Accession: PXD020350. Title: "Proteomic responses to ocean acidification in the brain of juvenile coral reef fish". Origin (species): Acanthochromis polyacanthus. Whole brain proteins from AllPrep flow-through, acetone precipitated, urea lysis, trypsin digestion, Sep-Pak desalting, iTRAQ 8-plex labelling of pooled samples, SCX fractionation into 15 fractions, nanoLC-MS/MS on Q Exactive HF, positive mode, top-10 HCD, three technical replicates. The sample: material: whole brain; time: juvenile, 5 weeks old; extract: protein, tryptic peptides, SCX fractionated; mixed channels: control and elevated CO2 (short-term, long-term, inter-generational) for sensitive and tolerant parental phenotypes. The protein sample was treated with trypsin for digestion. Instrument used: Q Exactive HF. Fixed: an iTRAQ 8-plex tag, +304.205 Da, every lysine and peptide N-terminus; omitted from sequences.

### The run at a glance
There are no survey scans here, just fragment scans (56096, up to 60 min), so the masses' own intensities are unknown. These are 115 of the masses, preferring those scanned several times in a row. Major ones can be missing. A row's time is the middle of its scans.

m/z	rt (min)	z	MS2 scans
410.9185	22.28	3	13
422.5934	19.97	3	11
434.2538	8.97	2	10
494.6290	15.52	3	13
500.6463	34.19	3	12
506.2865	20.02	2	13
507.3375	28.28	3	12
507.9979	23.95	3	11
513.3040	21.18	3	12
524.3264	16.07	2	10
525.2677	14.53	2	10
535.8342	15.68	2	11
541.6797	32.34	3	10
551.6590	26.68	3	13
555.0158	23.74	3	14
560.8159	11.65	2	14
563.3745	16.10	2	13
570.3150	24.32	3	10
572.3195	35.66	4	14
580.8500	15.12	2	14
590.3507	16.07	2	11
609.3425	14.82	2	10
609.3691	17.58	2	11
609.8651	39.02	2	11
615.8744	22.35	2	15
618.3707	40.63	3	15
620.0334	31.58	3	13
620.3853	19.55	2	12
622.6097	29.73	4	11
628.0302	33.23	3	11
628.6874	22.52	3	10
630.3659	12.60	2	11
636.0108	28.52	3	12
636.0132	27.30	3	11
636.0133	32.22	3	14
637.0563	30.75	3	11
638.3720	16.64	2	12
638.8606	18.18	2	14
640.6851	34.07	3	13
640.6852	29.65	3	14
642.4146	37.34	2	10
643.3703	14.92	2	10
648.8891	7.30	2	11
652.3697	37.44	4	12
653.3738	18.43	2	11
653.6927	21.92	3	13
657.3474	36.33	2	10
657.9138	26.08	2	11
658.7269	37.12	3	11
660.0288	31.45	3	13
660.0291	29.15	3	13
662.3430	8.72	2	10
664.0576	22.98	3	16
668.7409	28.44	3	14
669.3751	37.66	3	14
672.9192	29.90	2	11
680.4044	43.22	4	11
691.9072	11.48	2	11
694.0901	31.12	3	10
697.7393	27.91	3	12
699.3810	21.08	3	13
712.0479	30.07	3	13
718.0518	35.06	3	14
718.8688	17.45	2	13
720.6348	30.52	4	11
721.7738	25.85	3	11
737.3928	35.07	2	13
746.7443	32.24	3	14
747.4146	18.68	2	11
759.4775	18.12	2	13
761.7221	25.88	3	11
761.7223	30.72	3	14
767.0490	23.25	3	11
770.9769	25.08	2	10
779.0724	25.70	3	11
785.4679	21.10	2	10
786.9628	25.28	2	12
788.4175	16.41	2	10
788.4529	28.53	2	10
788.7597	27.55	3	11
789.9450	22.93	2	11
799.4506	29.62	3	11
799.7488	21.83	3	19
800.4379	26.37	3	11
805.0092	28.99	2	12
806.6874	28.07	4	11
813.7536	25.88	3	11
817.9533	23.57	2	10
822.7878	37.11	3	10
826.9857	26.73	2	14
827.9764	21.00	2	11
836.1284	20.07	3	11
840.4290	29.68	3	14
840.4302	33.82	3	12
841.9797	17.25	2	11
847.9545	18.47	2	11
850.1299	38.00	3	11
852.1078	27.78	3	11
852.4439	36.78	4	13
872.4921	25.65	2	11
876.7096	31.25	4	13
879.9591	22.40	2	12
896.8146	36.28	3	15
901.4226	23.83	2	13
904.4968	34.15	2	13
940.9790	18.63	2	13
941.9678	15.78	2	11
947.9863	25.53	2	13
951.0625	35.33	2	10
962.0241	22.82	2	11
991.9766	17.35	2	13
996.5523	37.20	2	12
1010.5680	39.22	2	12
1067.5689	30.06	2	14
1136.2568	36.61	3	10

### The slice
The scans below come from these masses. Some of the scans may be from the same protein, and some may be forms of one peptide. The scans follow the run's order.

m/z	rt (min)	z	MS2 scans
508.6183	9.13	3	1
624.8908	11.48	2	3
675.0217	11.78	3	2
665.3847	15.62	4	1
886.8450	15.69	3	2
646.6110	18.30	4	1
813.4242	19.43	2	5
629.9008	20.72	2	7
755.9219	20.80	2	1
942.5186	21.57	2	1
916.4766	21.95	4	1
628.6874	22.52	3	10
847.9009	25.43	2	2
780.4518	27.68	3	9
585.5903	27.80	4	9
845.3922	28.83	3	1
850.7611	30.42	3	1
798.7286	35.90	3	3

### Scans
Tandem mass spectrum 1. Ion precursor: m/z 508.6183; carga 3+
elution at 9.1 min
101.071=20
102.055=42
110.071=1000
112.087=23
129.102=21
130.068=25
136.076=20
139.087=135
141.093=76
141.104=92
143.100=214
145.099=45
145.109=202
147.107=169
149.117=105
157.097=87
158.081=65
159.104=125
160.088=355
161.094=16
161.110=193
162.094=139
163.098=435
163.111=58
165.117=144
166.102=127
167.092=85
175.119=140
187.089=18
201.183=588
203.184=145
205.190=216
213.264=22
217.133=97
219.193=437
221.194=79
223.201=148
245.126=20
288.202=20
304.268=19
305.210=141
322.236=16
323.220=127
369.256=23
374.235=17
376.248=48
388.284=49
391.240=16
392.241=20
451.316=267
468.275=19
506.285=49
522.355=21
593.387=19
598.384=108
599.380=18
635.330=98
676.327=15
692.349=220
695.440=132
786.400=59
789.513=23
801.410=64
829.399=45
Matched peaks: 451.316 (y1 +K) | 598.384 (y2 +F) | 695.440 (y3 +P) | 392.241 (b1 +S) | 506.285 (b2 +N) | 635.330 (b3 +E) | 692.349 (b4 +G) | 829.399 (b5 +H) | 801.410 (a5) | 102.055 (imm E) | 110.071 (imm H) | 305.210 (cleaved tag)
Putative IDs:
- SNEGHPFK, confident, 99%

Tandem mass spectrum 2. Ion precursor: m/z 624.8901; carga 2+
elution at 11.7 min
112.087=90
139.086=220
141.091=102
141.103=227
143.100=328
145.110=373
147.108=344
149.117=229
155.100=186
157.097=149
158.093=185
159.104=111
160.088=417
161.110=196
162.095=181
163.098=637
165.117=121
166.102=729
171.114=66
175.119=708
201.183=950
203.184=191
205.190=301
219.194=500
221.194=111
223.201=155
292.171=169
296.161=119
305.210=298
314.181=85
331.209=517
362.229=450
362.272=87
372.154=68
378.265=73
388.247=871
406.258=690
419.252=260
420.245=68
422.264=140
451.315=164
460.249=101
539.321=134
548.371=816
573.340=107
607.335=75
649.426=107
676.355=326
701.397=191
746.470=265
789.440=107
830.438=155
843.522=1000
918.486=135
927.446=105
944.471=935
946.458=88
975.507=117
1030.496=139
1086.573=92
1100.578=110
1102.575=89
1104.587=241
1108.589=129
Matched peaks: none
Putative IDs: unidentified

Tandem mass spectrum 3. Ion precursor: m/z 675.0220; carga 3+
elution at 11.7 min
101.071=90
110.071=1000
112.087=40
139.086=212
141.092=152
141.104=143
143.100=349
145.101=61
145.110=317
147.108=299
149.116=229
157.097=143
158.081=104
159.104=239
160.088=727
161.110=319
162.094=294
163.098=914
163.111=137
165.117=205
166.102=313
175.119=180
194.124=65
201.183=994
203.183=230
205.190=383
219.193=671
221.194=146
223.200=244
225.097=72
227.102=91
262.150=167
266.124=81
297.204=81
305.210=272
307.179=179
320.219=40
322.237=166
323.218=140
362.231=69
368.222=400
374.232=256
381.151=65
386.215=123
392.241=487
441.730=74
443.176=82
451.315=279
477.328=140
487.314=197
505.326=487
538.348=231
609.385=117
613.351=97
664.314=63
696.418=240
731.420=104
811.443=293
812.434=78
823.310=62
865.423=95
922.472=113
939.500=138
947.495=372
Matched peaks: 451.315 (y1 +K) | 538.348 (y2 +S) | 609.385 (y3 +A) | 696.418 (y4 +S) | 811.443 (y5 +D) | 939.500 (y6 +Q) | 392.241 (b1 +S) | 505.326 (b2 +I) | 731.420 (b4 +PE) | 947.495 (b6 +TD) | 922.472 (y6-NH3) | 487.314 (b2-H2O) | 477.328 (a2) | 381.151 (int DHQ) | 443.176 (int PETD) | 101.071 (imm Q) | 110.071 (imm H) | 305.210 (cleaved tag)
Putative IDs:
- SIPETDHQDSASK, confident, 99%

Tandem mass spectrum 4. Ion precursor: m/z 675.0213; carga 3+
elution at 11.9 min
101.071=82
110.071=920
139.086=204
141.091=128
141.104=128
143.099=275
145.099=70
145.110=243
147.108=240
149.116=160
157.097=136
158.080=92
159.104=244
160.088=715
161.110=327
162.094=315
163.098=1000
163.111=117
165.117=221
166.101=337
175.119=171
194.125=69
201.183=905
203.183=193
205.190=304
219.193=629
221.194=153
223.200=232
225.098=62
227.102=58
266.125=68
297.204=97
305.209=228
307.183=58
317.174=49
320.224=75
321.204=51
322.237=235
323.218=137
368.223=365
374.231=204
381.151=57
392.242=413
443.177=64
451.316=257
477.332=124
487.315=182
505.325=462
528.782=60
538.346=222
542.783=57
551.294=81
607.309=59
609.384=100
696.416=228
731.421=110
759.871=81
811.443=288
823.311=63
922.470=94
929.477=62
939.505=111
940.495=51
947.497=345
Same precursor as scan 3 and at about the same time. Shared peaks include scan 3's b4, b6, y1, y2, y3, y4, y5 and y6.
Matched peaks: 451.316 (y1 +K) | 538.346 (y2 +S) | 609.384 (y3 +A) | 696.416 (y4 +S) | 811.443 (y5 +D) | 939.505 (y6 +Q) | 759.871 (y11(2+)) | 392.242 (b1 +S) | 505.325 (b2 +I) | 731.421 (b4 +PE) | 947.497 (b6 +TD) | 542.783 (b7(2+) +H) | 922.470 (y6-NH3) | 487.315 (b2-H2O) | 929.477 (b6-H2O) | 477.332 (a2) | 381.151 (int DHQ) | 443.177 (int PETD) | 101.071 (imm Q) | 110.071 (imm H) | 305.209 (cleaved tag)
Putative IDs:
- SIPETDHQDSASK, confident, 99%

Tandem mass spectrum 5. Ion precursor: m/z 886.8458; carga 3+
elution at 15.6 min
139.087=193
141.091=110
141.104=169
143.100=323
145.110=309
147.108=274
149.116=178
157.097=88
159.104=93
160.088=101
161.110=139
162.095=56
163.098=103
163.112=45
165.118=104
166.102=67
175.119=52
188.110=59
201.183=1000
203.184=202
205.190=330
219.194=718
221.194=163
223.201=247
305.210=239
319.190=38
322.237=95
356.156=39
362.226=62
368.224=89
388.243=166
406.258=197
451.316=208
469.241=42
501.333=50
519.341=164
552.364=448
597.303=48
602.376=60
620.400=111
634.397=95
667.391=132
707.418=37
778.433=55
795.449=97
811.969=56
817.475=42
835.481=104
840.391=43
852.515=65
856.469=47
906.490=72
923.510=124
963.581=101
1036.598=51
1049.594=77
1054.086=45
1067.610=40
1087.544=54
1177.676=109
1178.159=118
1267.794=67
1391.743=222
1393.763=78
Matched peaks: 451.316 (y1 +K) | 552.364 (y2 +T) | 667.391 (y3 +D) | 795.449 (y4 +Q) | 923.510 (y5 +Q) | 1036.598 (y6 +I) | 1391.743 (y10) | 406.258 (b1 +T) | 519.341 (b2 +L) | 620.400 (b3 +T) | 707.418 (b4 +S) | 835.481 (b5 +Q) | 1267.794 (b6 +K) | 634.397 (b6(2+)) | 811.969 (b10(2+)) | 1054.086 (b14(2+)) | 778.433 (y4-NH3) | 906.490 (y5-NH3) | 501.333 (b2-H2O) | 602.376 (b3-H2O) | 817.475 (b5-H2O) | 356.156 (int PGSN) | 469.241 (int PGSNI) | 597.303 (int PGSNIQ) | 305.210 (cleaved tag)
Putative IDs:
- TLTSQKPGSNIQQDTK, confident, 99%

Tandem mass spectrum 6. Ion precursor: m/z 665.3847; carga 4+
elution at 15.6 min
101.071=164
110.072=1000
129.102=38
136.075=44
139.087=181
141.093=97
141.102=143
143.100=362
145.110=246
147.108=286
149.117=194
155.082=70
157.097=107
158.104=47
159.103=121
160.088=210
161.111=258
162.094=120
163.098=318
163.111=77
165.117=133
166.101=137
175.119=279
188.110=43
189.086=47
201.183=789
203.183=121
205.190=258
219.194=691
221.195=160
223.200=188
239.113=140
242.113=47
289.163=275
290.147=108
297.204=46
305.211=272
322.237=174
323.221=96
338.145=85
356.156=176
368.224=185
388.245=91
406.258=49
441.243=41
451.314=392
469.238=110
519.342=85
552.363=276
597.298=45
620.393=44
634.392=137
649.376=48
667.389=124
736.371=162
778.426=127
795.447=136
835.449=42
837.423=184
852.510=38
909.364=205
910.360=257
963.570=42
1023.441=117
The same neutral mass as scan 5, in a different charge state and at about the same time. Shared peaks include scan 5's b1, b2, b3, b6(2+), y1, y2, y3 and y4.
Matched peaks: 451.314 (y1 +K) | 552.363 (y2 +T) | 667.389 (y3 +D) | 795.447 (y4 +Q) | 406.258 (b1 +T) | 519.342 (b2 +L) | 620.393 (b3 +T) | 634.392 (b6(2+) +SQK) | 649.376 (y3-H2O) | 778.426 (y4-NH3) | 101.071 (imm Q) | 305.211 (cleaved tag)
Putative IDs:
- TLTSQKPGSNIQQDTK, fairly confident, 90%

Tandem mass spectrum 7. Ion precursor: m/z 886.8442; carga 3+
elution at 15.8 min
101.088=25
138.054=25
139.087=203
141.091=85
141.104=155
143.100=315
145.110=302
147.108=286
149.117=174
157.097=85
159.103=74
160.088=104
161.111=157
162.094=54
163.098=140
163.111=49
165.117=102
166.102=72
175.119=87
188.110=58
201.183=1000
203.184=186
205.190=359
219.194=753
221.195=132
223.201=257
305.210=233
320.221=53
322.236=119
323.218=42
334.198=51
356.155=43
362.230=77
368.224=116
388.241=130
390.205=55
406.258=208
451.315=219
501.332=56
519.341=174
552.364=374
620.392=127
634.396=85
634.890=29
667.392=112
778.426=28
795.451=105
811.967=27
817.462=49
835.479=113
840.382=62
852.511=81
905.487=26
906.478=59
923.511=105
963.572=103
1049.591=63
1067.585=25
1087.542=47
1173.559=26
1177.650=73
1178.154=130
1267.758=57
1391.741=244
Same neutral mass as scan 6, at another charge and at about the same time. Recurring here: that scan's b1, b2, b3, b6(2+), y1, y2, y3 and y4.
Matched peaks: 451.315 (y1 +K) | 552.364 (y2 +T) | 667.392 (y3 +D) | 334.198 (y3(2+)) | 795.451 (y4 +Q) | 923.511 (y5 +Q) | 1391.741 (y10) | 406.258 (b1 +T) | 519.341 (b2 +L) | 620.392 (b3 +T) | 835.479 (b5 +SQ) | 634.396 (b6(2+) +K) | 811.967 (b10(2+)) | 778.426 (y4-NH3) | 905.487 (y5-H2O) | 906.478 (y5-NH3) | 501.332 (b2-H2O) | 817.462 (b5-H2O) | 356.155 (int PGSN) | 305.210 (cleaved tag)
Putative IDs:
- TLTSQKPGSNIQQDTK, confident, 99%

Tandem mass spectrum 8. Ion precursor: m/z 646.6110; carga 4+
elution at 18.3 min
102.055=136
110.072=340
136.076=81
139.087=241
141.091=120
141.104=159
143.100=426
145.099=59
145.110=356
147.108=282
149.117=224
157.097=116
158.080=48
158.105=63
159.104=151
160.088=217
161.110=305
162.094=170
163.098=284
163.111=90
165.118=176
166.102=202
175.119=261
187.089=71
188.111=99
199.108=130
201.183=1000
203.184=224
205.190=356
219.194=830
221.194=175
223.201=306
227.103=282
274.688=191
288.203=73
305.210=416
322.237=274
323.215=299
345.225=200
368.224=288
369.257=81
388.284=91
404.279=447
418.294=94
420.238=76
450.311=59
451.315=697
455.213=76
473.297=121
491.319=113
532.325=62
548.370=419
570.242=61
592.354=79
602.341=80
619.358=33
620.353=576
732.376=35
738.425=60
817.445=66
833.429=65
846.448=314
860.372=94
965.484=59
Matched peaks: 451.315 (y1 +K) | 548.370 (y2 +P) | 274.688 (y2(2+)) | 323.215 (y3(2+) +P) | 404.279 (b1 +V) | 620.353 (b3 +SE) | 846.448 (b5 +PE) | 473.297 (b2-H2O) | 602.341 (b3-H2O) | 592.354 (a3) | 455.213 (int PELD) | 570.242 (int PELDD) | 102.055 (imm E) | 305.210 (cleaved tag)
Putative IDs:
- VSEPELDDSKTEPPK, confident, 99%

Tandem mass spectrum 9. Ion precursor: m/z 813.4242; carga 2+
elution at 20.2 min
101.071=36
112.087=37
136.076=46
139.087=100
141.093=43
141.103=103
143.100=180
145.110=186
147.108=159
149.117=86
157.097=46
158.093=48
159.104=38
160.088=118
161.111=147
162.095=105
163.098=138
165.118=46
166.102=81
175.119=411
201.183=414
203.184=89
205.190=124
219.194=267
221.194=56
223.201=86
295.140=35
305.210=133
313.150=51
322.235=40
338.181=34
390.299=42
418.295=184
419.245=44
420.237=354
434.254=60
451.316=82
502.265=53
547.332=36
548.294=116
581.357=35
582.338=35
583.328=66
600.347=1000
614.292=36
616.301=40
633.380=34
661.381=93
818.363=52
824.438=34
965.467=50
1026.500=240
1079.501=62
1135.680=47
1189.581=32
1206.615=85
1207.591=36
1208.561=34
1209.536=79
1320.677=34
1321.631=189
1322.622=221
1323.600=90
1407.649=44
Matched peaks: 175.119 (y1 +R) | 600.347 (y5) | 965.467 (y8 +YSD) | 1206.615 (y10 +QL) | 420.237 (b1 +D) | 548.294 (b2 +Q) | 661.381 (b3 +L) | 824.438 (b4 +Y) | 1026.500 (b6 +SD) | 158.093 (y1-NH3) | 582.338 (y5-H2O) | 583.328 (y5-NH3) | 1189.581 (y10-NH3) | 1321.631 (b9-NH3) | 633.380 (a3) | 295.140 (int PSQ-H2O) | 313.150 (int PSQ) | 101.071 (imm Q) | 112.087 (imm R-NH3) | 136.076 (imm Y) | 305.210 (cleaved tag)
Putative IDs:
- DQLYSDPSQIR, confident, 99%

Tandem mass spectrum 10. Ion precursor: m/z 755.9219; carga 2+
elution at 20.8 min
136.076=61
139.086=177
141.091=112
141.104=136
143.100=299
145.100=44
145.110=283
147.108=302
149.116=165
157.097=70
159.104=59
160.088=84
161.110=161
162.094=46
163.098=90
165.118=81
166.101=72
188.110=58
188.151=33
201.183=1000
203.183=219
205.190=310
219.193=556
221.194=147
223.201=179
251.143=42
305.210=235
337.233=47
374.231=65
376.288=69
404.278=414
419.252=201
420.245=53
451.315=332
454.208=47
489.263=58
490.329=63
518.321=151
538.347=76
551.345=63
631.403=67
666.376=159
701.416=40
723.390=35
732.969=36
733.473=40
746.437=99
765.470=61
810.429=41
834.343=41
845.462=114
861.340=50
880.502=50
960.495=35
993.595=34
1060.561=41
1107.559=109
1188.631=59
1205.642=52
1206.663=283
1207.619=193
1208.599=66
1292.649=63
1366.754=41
Matched peaks: 451.315 (y1 +K) | 538.347 (y2 +S) | 701.416 (y3 +Y) | 845.462 (y5 +GS) | 960.495 (y6 +D) | 1107.559 (y7 +F) | 404.278 (b1 +V) | 551.345 (b2 +F) | 666.376 (b3 +D) | 723.390 (b4 +G) | 810.429 (b5 +S) | 376.288 (a1) | 136.076 (imm Y) | 305.210 (cleaved tag)
Putative IDs:
- VFDGSYSK, confident, 99%

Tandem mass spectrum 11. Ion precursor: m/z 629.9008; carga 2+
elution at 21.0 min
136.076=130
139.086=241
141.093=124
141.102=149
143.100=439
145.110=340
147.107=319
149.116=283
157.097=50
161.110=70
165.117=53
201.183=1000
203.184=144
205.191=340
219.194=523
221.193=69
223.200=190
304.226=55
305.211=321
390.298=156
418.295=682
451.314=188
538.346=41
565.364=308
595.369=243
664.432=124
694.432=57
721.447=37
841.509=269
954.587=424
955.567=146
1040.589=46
Matched peaks: none
Putative IDs: not identified

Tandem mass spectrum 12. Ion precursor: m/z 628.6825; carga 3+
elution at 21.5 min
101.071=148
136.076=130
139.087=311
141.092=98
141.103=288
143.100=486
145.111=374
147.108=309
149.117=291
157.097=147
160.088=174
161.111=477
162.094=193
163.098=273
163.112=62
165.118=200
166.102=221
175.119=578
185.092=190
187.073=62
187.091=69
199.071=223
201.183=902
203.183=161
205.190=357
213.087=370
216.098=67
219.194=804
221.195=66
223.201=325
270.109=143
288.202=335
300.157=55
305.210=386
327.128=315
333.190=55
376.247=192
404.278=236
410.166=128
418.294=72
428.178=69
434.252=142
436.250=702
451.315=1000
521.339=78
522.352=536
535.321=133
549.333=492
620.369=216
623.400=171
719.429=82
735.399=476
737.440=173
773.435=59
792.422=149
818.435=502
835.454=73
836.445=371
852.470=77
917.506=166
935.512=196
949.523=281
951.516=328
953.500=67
Matched peaks: 451.315 (y1 +K) | 522.352 (y2 +A) | 623.400 (y3 +T) | 737.440 (y4 +N) | 852.470 (y5 +D) | 949.523 (y6 +P) | 436.250 (b1 +M) | 549.333 (b2 +I) | 620.369 (b3 +A) | 735.399 (b4 +D) | 836.445 (b5 +T) | 935.512 (b6 +V) | 719.429 (y4-H2O) | 818.435 (b5-H2O) | 917.506 (b6-H2O) | 521.339 (a2) | 327.128 (int PDN) | 428.178 (int PDNT) | 305.210 (cleaved tag)
Putative IDs:
- MIADTVPDNTAK, confident, 99%

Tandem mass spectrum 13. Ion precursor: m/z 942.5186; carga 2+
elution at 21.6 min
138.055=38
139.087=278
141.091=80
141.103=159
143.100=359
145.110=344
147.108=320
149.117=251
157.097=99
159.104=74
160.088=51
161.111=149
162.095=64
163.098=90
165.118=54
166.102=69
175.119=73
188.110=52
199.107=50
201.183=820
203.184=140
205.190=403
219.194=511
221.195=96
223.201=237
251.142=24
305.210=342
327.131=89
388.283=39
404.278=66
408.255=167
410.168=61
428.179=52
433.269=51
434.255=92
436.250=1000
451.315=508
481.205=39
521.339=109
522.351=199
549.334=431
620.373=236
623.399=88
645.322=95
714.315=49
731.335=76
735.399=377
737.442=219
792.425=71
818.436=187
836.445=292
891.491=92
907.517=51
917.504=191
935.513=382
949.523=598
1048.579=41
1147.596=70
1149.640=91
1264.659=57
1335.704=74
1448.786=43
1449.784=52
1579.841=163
Same neutral mass as scan 12, at another charge and at about the same time. Recurring here: scan 12's b4, b5, b6, y1, y2, y3, y4 and y6.
Matched peaks: 451.315 (y1 +K) | 522.351 (y2 +A) | 623.399 (y3 +T) | 737.442 (y4 +N) | 949.523 (y6 +PD) | 1048.579 (y7 +V) | 1149.640 (y8 +T) | 1264.659 (y9 +D) | 1335.704 (y10 +A) | 1448.786 (y11 +I) | 436.250 (b1 +M) | 549.334 (b2 +I) | 620.373 (b3 +A) | 735.399 (b4 +D) | 836.445 (b5 +T) | 935.513 (b6 +V) | 1147.596 (b8 +PD) | 818.436 (b5-H2O) | 917.504 (b6-H2O) | 408.255 (a1) | 521.339 (a2) | 907.517 (a6) | 327.131 (int PDN) | 428.179 (int PDNT) | 305.210 (cleaved tag) | 1449.784 (y11 13C)
Putative IDs:
- MIADTVPDNTAK, confident, 99%

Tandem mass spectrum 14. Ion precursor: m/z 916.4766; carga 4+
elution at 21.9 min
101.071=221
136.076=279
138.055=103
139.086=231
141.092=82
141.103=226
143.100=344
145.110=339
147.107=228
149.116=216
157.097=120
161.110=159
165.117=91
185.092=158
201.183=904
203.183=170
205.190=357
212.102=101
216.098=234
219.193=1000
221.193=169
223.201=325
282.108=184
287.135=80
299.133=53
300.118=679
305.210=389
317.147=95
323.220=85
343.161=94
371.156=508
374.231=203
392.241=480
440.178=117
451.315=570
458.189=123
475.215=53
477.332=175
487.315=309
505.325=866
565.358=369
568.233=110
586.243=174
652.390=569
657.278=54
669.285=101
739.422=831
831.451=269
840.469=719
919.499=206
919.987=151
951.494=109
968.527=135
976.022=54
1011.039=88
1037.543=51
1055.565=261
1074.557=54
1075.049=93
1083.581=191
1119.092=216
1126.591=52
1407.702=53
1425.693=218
Matched peaks: 451.315 (y1 +K) | 565.358 (y2 +N) | 652.390 (y3 +S) | 739.422 (y4 +S) | 840.469 (y5 +T) | 968.527 (y6 +Q) | 1055.565 (y7 +S) | 1126.591 (y8 +A) | 1425.693 (y11 +PSD) | 392.241 (b1 +S) | 505.325 (b2 +I) | 831.451 (b5 +PND) | 919.499 (b12(2+)) | 976.022 (b13(2+) +L) | 1083.581 (b15(2+) +SQ) | 1119.092 (b16(2+) +A) | 951.494 (y6-NH3) | 1037.543 (y7-H2O) | 1407.702 (y11-H2O) | 487.315 (b2-H2O) | 1011.039 (b14-NH3(2+)) | 1074.557 (b15-H2O(2+)) | 1075.049 (b15-NH3(2+)) | 477.332 (a2) | 157.097 (int PS-CO) | 185.092 (int PS) | 212.102 (int PN) | 216.098 (int SQ) | 282.108 (int PSD-H2O) | 287.135 (int SQA) | 299.133 (int SQT-H2O) | 300.118 (int PSD) | 317.147 (int SQT) | 343.161 (int NDL) | 371.156 (int APSD) | 458.189 (int PSDAS) | 586.243 (int PSDASQ) | 101.071 (imm Q) | 305.210 (cleaved tag)
Putative IDs:
- SIPNDLKDSGSDLSQAPSDASQTSSNK selected as M+1, confident, 99%

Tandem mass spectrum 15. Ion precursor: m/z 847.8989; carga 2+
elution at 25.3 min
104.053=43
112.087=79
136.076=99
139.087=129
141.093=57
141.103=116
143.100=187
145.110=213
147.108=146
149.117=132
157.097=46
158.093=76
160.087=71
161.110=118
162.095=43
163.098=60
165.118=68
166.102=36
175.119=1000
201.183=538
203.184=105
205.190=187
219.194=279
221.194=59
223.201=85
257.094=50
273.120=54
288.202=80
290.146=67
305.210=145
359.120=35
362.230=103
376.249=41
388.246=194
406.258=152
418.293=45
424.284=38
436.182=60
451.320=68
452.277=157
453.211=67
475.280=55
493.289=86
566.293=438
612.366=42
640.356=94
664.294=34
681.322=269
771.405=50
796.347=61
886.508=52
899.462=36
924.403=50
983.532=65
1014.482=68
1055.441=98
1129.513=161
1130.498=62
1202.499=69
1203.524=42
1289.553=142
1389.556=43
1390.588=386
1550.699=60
Matched peaks: 175.119 (y1 +R) | 290.146 (y2 +D) | 453.211 (y3 +Y) | 566.293 (y4 +I) | 681.322 (y5 +D) | 796.347 (y6 +D) | 924.403 (y7 +Q) | 1055.441 (y8 +M) | 1202.499 (y9 +F) | 1289.553 (y10 +S) | 406.258 (b1 +T) | 493.289 (b2 +S) | 640.356 (b3 +F) | 771.405 (b4 +M) | 899.462 (b5 +Q) | 1014.482 (b6 +D) | 1129.513 (b7 +D) | 158.093 (y1-NH3) | 273.120 (y2-NH3) | 436.182 (y3-NH3) | 664.294 (y5-NH3) | 475.280 (b2-H2O) | 612.366 (a3) | 359.120 (int QDD) | 104.053 (imm M) | 112.087 (imm R-NH3) | 136.076 (imm Y) | 305.210 (cleaved tag)
Putative IDs:
- TSFMQDDIYDR, confident, 99%

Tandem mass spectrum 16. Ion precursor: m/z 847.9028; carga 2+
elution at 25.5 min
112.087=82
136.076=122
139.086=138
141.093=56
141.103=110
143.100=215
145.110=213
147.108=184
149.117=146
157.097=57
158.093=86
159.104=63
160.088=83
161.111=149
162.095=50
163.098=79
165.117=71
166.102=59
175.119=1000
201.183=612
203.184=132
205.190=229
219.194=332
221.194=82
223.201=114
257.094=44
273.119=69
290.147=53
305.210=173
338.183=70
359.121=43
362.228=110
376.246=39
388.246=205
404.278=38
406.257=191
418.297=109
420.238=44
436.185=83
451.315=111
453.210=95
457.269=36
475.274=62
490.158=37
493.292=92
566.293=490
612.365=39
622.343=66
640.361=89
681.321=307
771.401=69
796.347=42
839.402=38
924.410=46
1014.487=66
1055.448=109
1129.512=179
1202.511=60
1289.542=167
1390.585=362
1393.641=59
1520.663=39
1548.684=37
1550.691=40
Same precursor as scan 15 and at about the same time. The peaks in common include scan 15's y3, y4, y5, y6, y7, y8, y9 and y10.
Matched peaks: 175.119 (y1 +R) | 290.147 (y2 +D) | 453.210 (y3 +Y) | 566.293 (y4 +I) | 681.321 (y5 +D) | 796.347 (y6 +D) | 924.410 (y7 +Q) | 1055.448 (y8 +M) | 1202.511 (y9 +F) | 1289.542 (y10 +S) | 406.257 (b1 +T) | 493.292 (b2 +S) | 640.361 (b3 +F) | 771.401 (b4 +M) | 1014.487 (b6 +QD) | 1129.512 (b7 +D) | 158.093 (y1-NH3) | 273.119 (y2-NH3) | 436.185 (y3-NH3) | 622.343 (b3-H2O) | 612.365 (a3) | 359.121 (int QDD) | 490.158 (int MQDD) | 112.087 (imm R-NH3) | 136.076 (imm Y) | 305.210 (cleaved tag)
Putative IDs:
- TSFMQDDIYDR, confident, 99%

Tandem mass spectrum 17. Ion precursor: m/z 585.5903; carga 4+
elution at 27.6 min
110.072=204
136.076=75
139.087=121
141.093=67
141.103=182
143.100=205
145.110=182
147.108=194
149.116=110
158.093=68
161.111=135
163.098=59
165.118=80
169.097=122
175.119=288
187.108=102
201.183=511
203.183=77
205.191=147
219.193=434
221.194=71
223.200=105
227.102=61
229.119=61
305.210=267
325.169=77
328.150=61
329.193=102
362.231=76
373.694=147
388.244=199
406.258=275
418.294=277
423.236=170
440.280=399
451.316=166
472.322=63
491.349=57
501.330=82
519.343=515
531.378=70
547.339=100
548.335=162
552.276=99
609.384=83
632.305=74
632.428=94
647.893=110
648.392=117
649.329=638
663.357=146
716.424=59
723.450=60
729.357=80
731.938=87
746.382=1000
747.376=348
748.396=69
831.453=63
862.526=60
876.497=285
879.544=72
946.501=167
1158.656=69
Matched peaks: 175.119 (y1 +R) | 423.236 (y3 +TF) | 552.276 (y4 +E) | 649.329 (y5 +P) | 325.169 (y5(2+)) | 746.382 (y6 +P) | 373.694 (y6(2+)) | 946.501 (y8 +SI) | 406.258 (b1 +T) | 519.343 (b2 +L) | 632.428 (b3 +I) | 647.893 (b6(2+) +DKD) | 158.093 (y1-NH3) | 632.305 (y5-NH3) | 729.357 (y6-NH3) | 501.330 (b2-H2O) | 731.938 (b8-H2O(2+)) | 491.349 (a2) | 328.150 (int PET) | 663.357 (int DKD) | 305.210 (cleaved tag) | 648.392 (b6(2+) 13C)
Putative IDs:
- TLIDKDVSIPPETFR, confident, 99%

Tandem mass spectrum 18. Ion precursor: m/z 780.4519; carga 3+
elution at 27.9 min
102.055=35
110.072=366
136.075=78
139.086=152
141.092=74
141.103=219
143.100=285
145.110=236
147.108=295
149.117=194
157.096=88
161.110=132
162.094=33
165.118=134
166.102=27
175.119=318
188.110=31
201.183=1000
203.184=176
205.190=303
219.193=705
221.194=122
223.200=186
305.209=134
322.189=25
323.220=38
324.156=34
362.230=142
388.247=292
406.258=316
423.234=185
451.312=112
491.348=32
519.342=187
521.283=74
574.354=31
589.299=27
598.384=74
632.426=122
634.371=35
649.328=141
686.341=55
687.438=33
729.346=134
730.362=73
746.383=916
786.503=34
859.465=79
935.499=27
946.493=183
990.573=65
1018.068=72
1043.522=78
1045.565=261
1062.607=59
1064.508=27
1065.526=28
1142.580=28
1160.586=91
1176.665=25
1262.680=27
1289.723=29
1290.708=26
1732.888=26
The same neutral mass as scan 17, at another charge and at about the same time. Shared peaks include that scan's b1, b2, b3, y1, y3, y5, y6 and y8.
Matched peaks: 175.119 (y1 +R) | 322.189 (y2 +F) | 423.234 (y3 +T) | 649.328 (y5 +PE) | 746.383 (y6 +P) | 859.465 (y7 +I) | 946.493 (y8 +S) | 1045.565 (y9 +V) | 1160.586 (y10 +D) | 406.258 (b1 +T) | 519.342 (b2 +L) | 632.426 (b3 +I) | 729.346 (y6-NH3) | 1142.580 (y10-H2O) | 491.348 (a2) | 324.156 (int PPE) | 102.055 (imm E) | 305.209 (cleaved tag)
Putative IDs:
- TLIDKDVSIPPETFR, confident, 99%

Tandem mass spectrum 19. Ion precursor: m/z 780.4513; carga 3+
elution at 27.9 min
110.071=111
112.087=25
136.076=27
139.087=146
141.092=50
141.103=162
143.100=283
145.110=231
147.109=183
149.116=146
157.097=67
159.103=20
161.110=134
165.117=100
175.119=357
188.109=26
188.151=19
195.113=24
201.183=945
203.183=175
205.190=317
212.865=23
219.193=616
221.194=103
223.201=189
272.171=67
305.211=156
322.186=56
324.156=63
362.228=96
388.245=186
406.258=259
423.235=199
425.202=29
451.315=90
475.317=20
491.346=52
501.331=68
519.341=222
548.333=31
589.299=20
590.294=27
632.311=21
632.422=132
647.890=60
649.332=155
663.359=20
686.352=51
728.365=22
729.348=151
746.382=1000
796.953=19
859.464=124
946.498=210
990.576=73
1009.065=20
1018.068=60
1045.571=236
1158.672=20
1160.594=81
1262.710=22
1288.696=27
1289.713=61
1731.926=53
The same neutral mass as scan 17, in a different charge state and at about the same time. Recurring here: that scan's b2, b3, b6(2+), y1, y3, y5, y6 and y8.
Matched peaks: 175.119 (y1 +R) | 322.186 (y2 +F) | 423.235 (y3 +T) | 649.332 (y5 +PE) | 746.382 (y6 +P) | 859.464 (y7 +I) | 946.498 (y8 +S) | 1045.571 (y9 +V) | 1160.594 (y10 +D) | 796.953 (y11(2+) +K) | 406.258 (b1 +T) | 519.341 (b2 +L) | 632.422 (b3 +I) | 647.890 (b6(2+) +DKD) | 632.311 (y5-NH3) | 728.365 (y6-H2O) | 729.348 (y6-NH3) | 501.331 (b2-H2O) | 491.346 (a2) | 324.156 (int PPE) | 425.202 (int PPET) | 663.359 (int DKD) | 112.087 (imm R-NH3) | 305.211 (cleaved tag)
Putative IDs:
- TLIDKDVSIPPETFR, confident, 99%

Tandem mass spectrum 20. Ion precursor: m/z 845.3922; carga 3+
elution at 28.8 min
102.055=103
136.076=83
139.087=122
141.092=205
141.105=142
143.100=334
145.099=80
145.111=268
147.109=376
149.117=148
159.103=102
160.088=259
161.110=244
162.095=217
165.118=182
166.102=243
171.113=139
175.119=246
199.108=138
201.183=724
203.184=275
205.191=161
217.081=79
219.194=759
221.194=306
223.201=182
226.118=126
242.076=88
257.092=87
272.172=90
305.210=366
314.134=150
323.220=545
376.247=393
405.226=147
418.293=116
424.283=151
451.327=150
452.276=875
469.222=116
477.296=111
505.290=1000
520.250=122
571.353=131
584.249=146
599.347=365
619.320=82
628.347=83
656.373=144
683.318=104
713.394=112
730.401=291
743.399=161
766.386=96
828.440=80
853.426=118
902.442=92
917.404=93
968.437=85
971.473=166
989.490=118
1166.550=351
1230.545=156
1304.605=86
Matched peaks: 175.119 (y1 +R) | 469.222 (y3 +FM(ox)) | 584.249 (y4 +D) | 683.318 (y5 +V) | 917.404 (y7 +SF) | 1230.545 (y10 +PTD) | 376.247 (b1 +A) | 505.290 (b2 +E) | 730.401 (b4 +PQ) | 902.442 (b6 +N(deam)G) | 989.490 (b7 +S) | 1304.605 (b10 +VSE) | 405.226 (y3-CH4SO) | 520.250 (y4-CH4SO) | 619.320 (y5-CH4SO) | 766.386 (y6-CH4SO) | 1166.550 (y10-CH4SO) | 971.473 (b7-H2O) | 477.296 (a2) | 314.134 (int SEP) | 102.055 (imm E) | 305.210 (cleaved tag)
Putative IDs:
- AEPQN(deam)GSVSEPTDSFVDFM(ox)R, fairly confident, 95%

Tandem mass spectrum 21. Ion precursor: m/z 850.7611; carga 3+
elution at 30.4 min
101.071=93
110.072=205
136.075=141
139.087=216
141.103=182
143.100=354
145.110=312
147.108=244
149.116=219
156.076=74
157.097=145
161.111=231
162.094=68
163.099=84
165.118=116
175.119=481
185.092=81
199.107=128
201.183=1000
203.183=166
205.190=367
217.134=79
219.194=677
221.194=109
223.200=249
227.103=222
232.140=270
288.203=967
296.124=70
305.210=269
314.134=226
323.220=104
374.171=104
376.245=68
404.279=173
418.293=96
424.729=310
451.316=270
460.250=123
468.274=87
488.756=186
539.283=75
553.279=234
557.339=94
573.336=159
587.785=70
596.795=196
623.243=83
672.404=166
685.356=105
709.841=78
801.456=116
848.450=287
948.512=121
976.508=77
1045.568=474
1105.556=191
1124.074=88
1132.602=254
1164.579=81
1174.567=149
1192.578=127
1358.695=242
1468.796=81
Matched peaks: 175.119 (y1 +R) | 288.203 (y2 +L) | 460.250 (y4 +GD) | 573.336 (y5 +L) | 672.404 (y6 +V) | 801.456 (y7 +E) | 948.512 (y8 +F) | 1045.568 (y9 +P) | 1132.602 (y10 +S) | 1358.695 (y12 +PE) | 848.450 (b6) | 424.729 (b6(2+)) | 976.508 (b7 +Q) | 488.756 (b7(2+)) | 1105.556 (b8 +E) | 553.279 (b8(2+)) | 1192.578 (b9 +S) | 596.795 (b9(2+)) | 709.841 (b11(2+) +PE) | 557.339 (b3-H2O) | 1174.567 (b9-H2O) | 587.785 (b9-H2O(2+)) | 296.124 (int ESP-H2O) | 314.134 (int ESP) | 374.171 (int PFE) | 101.071 (imm Q) | 305.210 (cleaved tag)
Putative IDs:
- RGGSADQESPESPFEVLGDLR, confident, 99%

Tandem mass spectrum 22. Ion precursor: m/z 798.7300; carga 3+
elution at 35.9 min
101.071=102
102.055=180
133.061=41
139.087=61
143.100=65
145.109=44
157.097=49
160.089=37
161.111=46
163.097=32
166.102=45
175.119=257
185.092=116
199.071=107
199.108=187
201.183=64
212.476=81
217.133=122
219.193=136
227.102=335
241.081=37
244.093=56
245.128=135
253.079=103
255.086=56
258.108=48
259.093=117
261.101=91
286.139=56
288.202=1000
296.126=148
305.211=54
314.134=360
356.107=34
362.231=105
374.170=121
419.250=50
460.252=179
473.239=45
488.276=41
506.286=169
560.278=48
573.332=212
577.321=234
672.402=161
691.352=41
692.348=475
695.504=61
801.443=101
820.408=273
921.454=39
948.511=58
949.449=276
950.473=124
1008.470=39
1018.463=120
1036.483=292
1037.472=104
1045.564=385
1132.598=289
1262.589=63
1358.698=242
Relative to scan 21, this peptide measures about 156.09 Da lighter. Shared peaks include that scan's y4, y5, y6, y7, y8, y9, y10 and y12. Moved by the same mass: that scan's b6 to 692.348 (b5 here), b7 to 820.408 (b6 here), b8 to 949.449 (b7 here), b9 to 1036.483 (b8 here).
Matched peaks: 175.119 (y1 +R) | 288.202 (y2 +L) | 460.252 (y4 +GD) | 573.332 (y5 +L) | 672.402 (y6 +V) | 801.443 (y7 +E) | 948.511 (y8 +F) | 1045.564 (y9 +P) | 1132.598 (y10 +S) | 1358.698 (y12 +PE) | 362.231 (b1 +G) | 419.250 (b2 +G) | 506.286 (b3 +S) | 577.321 (b4 +A) | 692.348 (b5 +D) | 820.408 (b6 +Q) | 949.449 (b7 +E) | 1036.483 (b8 +S) | 1262.589 (b10 +PE) | 1008.470 (y19-NH3(2+)) | 488.276 (b3-H2O) | 1018.463 (b8-H2O) | 921.454 (a7) | 157.097 (int SP-CO) | 185.092 (int SP) | 199.108 (int PE-CO) | 217.133 (int PF-CO) | 227.102 (int PE) | 244.093 (int DQ) | 245.128 (int PF) | 258.108 (int QE) | 286.139 (int LGD) | 296.126 (int ESP-H2O) | 314.134 (int ESP) | 374.170 (int PFE) | 473.239 (int PFEV) | 101.071 (imm Q) | 102.055 (imm E) | 305.211 (cleaved tag)
Putative IDs:
- GGSADQESPESPFEVLGDLR, confident, 99%

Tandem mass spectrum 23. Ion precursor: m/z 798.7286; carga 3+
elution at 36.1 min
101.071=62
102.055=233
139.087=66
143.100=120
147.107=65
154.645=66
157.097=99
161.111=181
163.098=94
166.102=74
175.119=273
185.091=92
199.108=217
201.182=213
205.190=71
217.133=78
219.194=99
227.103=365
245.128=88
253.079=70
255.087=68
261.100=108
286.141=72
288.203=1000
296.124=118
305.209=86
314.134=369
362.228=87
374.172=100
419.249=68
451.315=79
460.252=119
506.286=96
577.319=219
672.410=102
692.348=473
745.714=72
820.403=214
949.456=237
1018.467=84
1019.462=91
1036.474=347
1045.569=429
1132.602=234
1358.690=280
Same precursor as scan 22 and at about the same time. Recurring here: that scan's b8, y1, y2, y4, y6, y9, y10 and y12.
Matched peaks: 175.119 (y1 +R) | 288.203 (y2 +L) | 460.252 (y4 +GD) | 672.410 (y6 +VL) | 1045.569 (y9 +PFE) | 1132.602 (y10 +S) | 1358.690 (y12 +PE) | 362.228 (b1 +G) | 419.249 (b2 +G) | 506.286 (b3 +S) | 577.319 (b4 +A) | 692.348 (b5 +D) | 820.403 (b6 +Q) | 949.456 (b7 +E) | 1036.474 (b8 +S) | 1018.467 (b8-H2O) | 1019.462 (b8-NH3) | 157.097 (int SP-CO) | 185.091 (int SP) | 199.108 (int PE-CO) | 217.133 (int PF-CO) | 227.103 (int PE) | 245.128 (int PF) | 286.141 (int LGD) | 296.124 (int ESP-H2O) | 314.134 (int ESP) | 374.172 (int PFE) | 101.071 (imm Q) | 102.055 (imm E)
Putative IDs:
- GGSADQESPESPFEVLGDLR, confident, 99%

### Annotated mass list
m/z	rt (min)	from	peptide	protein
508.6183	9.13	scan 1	SNEGHPFK	Reticulon (A0A3Q1F034)
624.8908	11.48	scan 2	unknown	-
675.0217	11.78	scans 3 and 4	SIPETDHQDSASK	Reticulon (A0A3Q1F034)
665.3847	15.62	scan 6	TLTSQKPGSNIQQDTK	Reticulon (A0A3Q1F034)
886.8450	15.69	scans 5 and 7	TLTSQKPGSNIQQDTK	Reticulon (A0A3Q1F034)
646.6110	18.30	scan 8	VSEPELDDSKTEPPK	Reticulon (A0A3Q1F034)
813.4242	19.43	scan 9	DQLYSDPSQIR	Reticulon (A0A3Q1F034)
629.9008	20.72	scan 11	unknown	-
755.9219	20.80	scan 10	VFDGSYSK	Reticulon (A0A3Q1F034)
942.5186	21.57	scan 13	MIADTVPDNTAK	Reticulon (A0A3Q1F034)
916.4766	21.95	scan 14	SIPNDLKDSGSDLSQAPSDASQTSSNK selected as M+1	Reticulon (A0A3Q1F034)
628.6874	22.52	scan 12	MIADTVPDNTAK	Reticulon (A0A3Q1F034)
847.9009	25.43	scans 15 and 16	TSFMQDDIYDR	Reticulon (A0A3Q1F034)
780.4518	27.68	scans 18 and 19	TLIDKDVSIPPETFR	Reticulon (A0A3Q1F034)
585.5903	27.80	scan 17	TLIDKDVSIPPETFR	Reticulon (A0A3Q1F034)
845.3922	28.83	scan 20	AEPQN(deam)GSVSEPTDSFVDFM(ox)R	Reticulon (A0A3Q1F034)
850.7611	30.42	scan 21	RGGSADQESPESPFEVLGDLR	Reticulon (A0A3Q1F034)
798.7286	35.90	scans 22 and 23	GGSADQESPESPFEVLGDLR	Reticulon (A0A3Q1F034)

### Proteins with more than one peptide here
- Scans 1, 3, 4, 5, 6, 7, 8, 9, 10, 12, 13, 14, 15, 16, 17, 18, 19, 20, 21, 22 and 23: 13 peptides of Reticulon (A0A3Q1F034). These scans cover residues 16-36, 301-315, 349-388, 452-462, 488-498, 567-614, 716-723 and 814-836 of its 941 residues.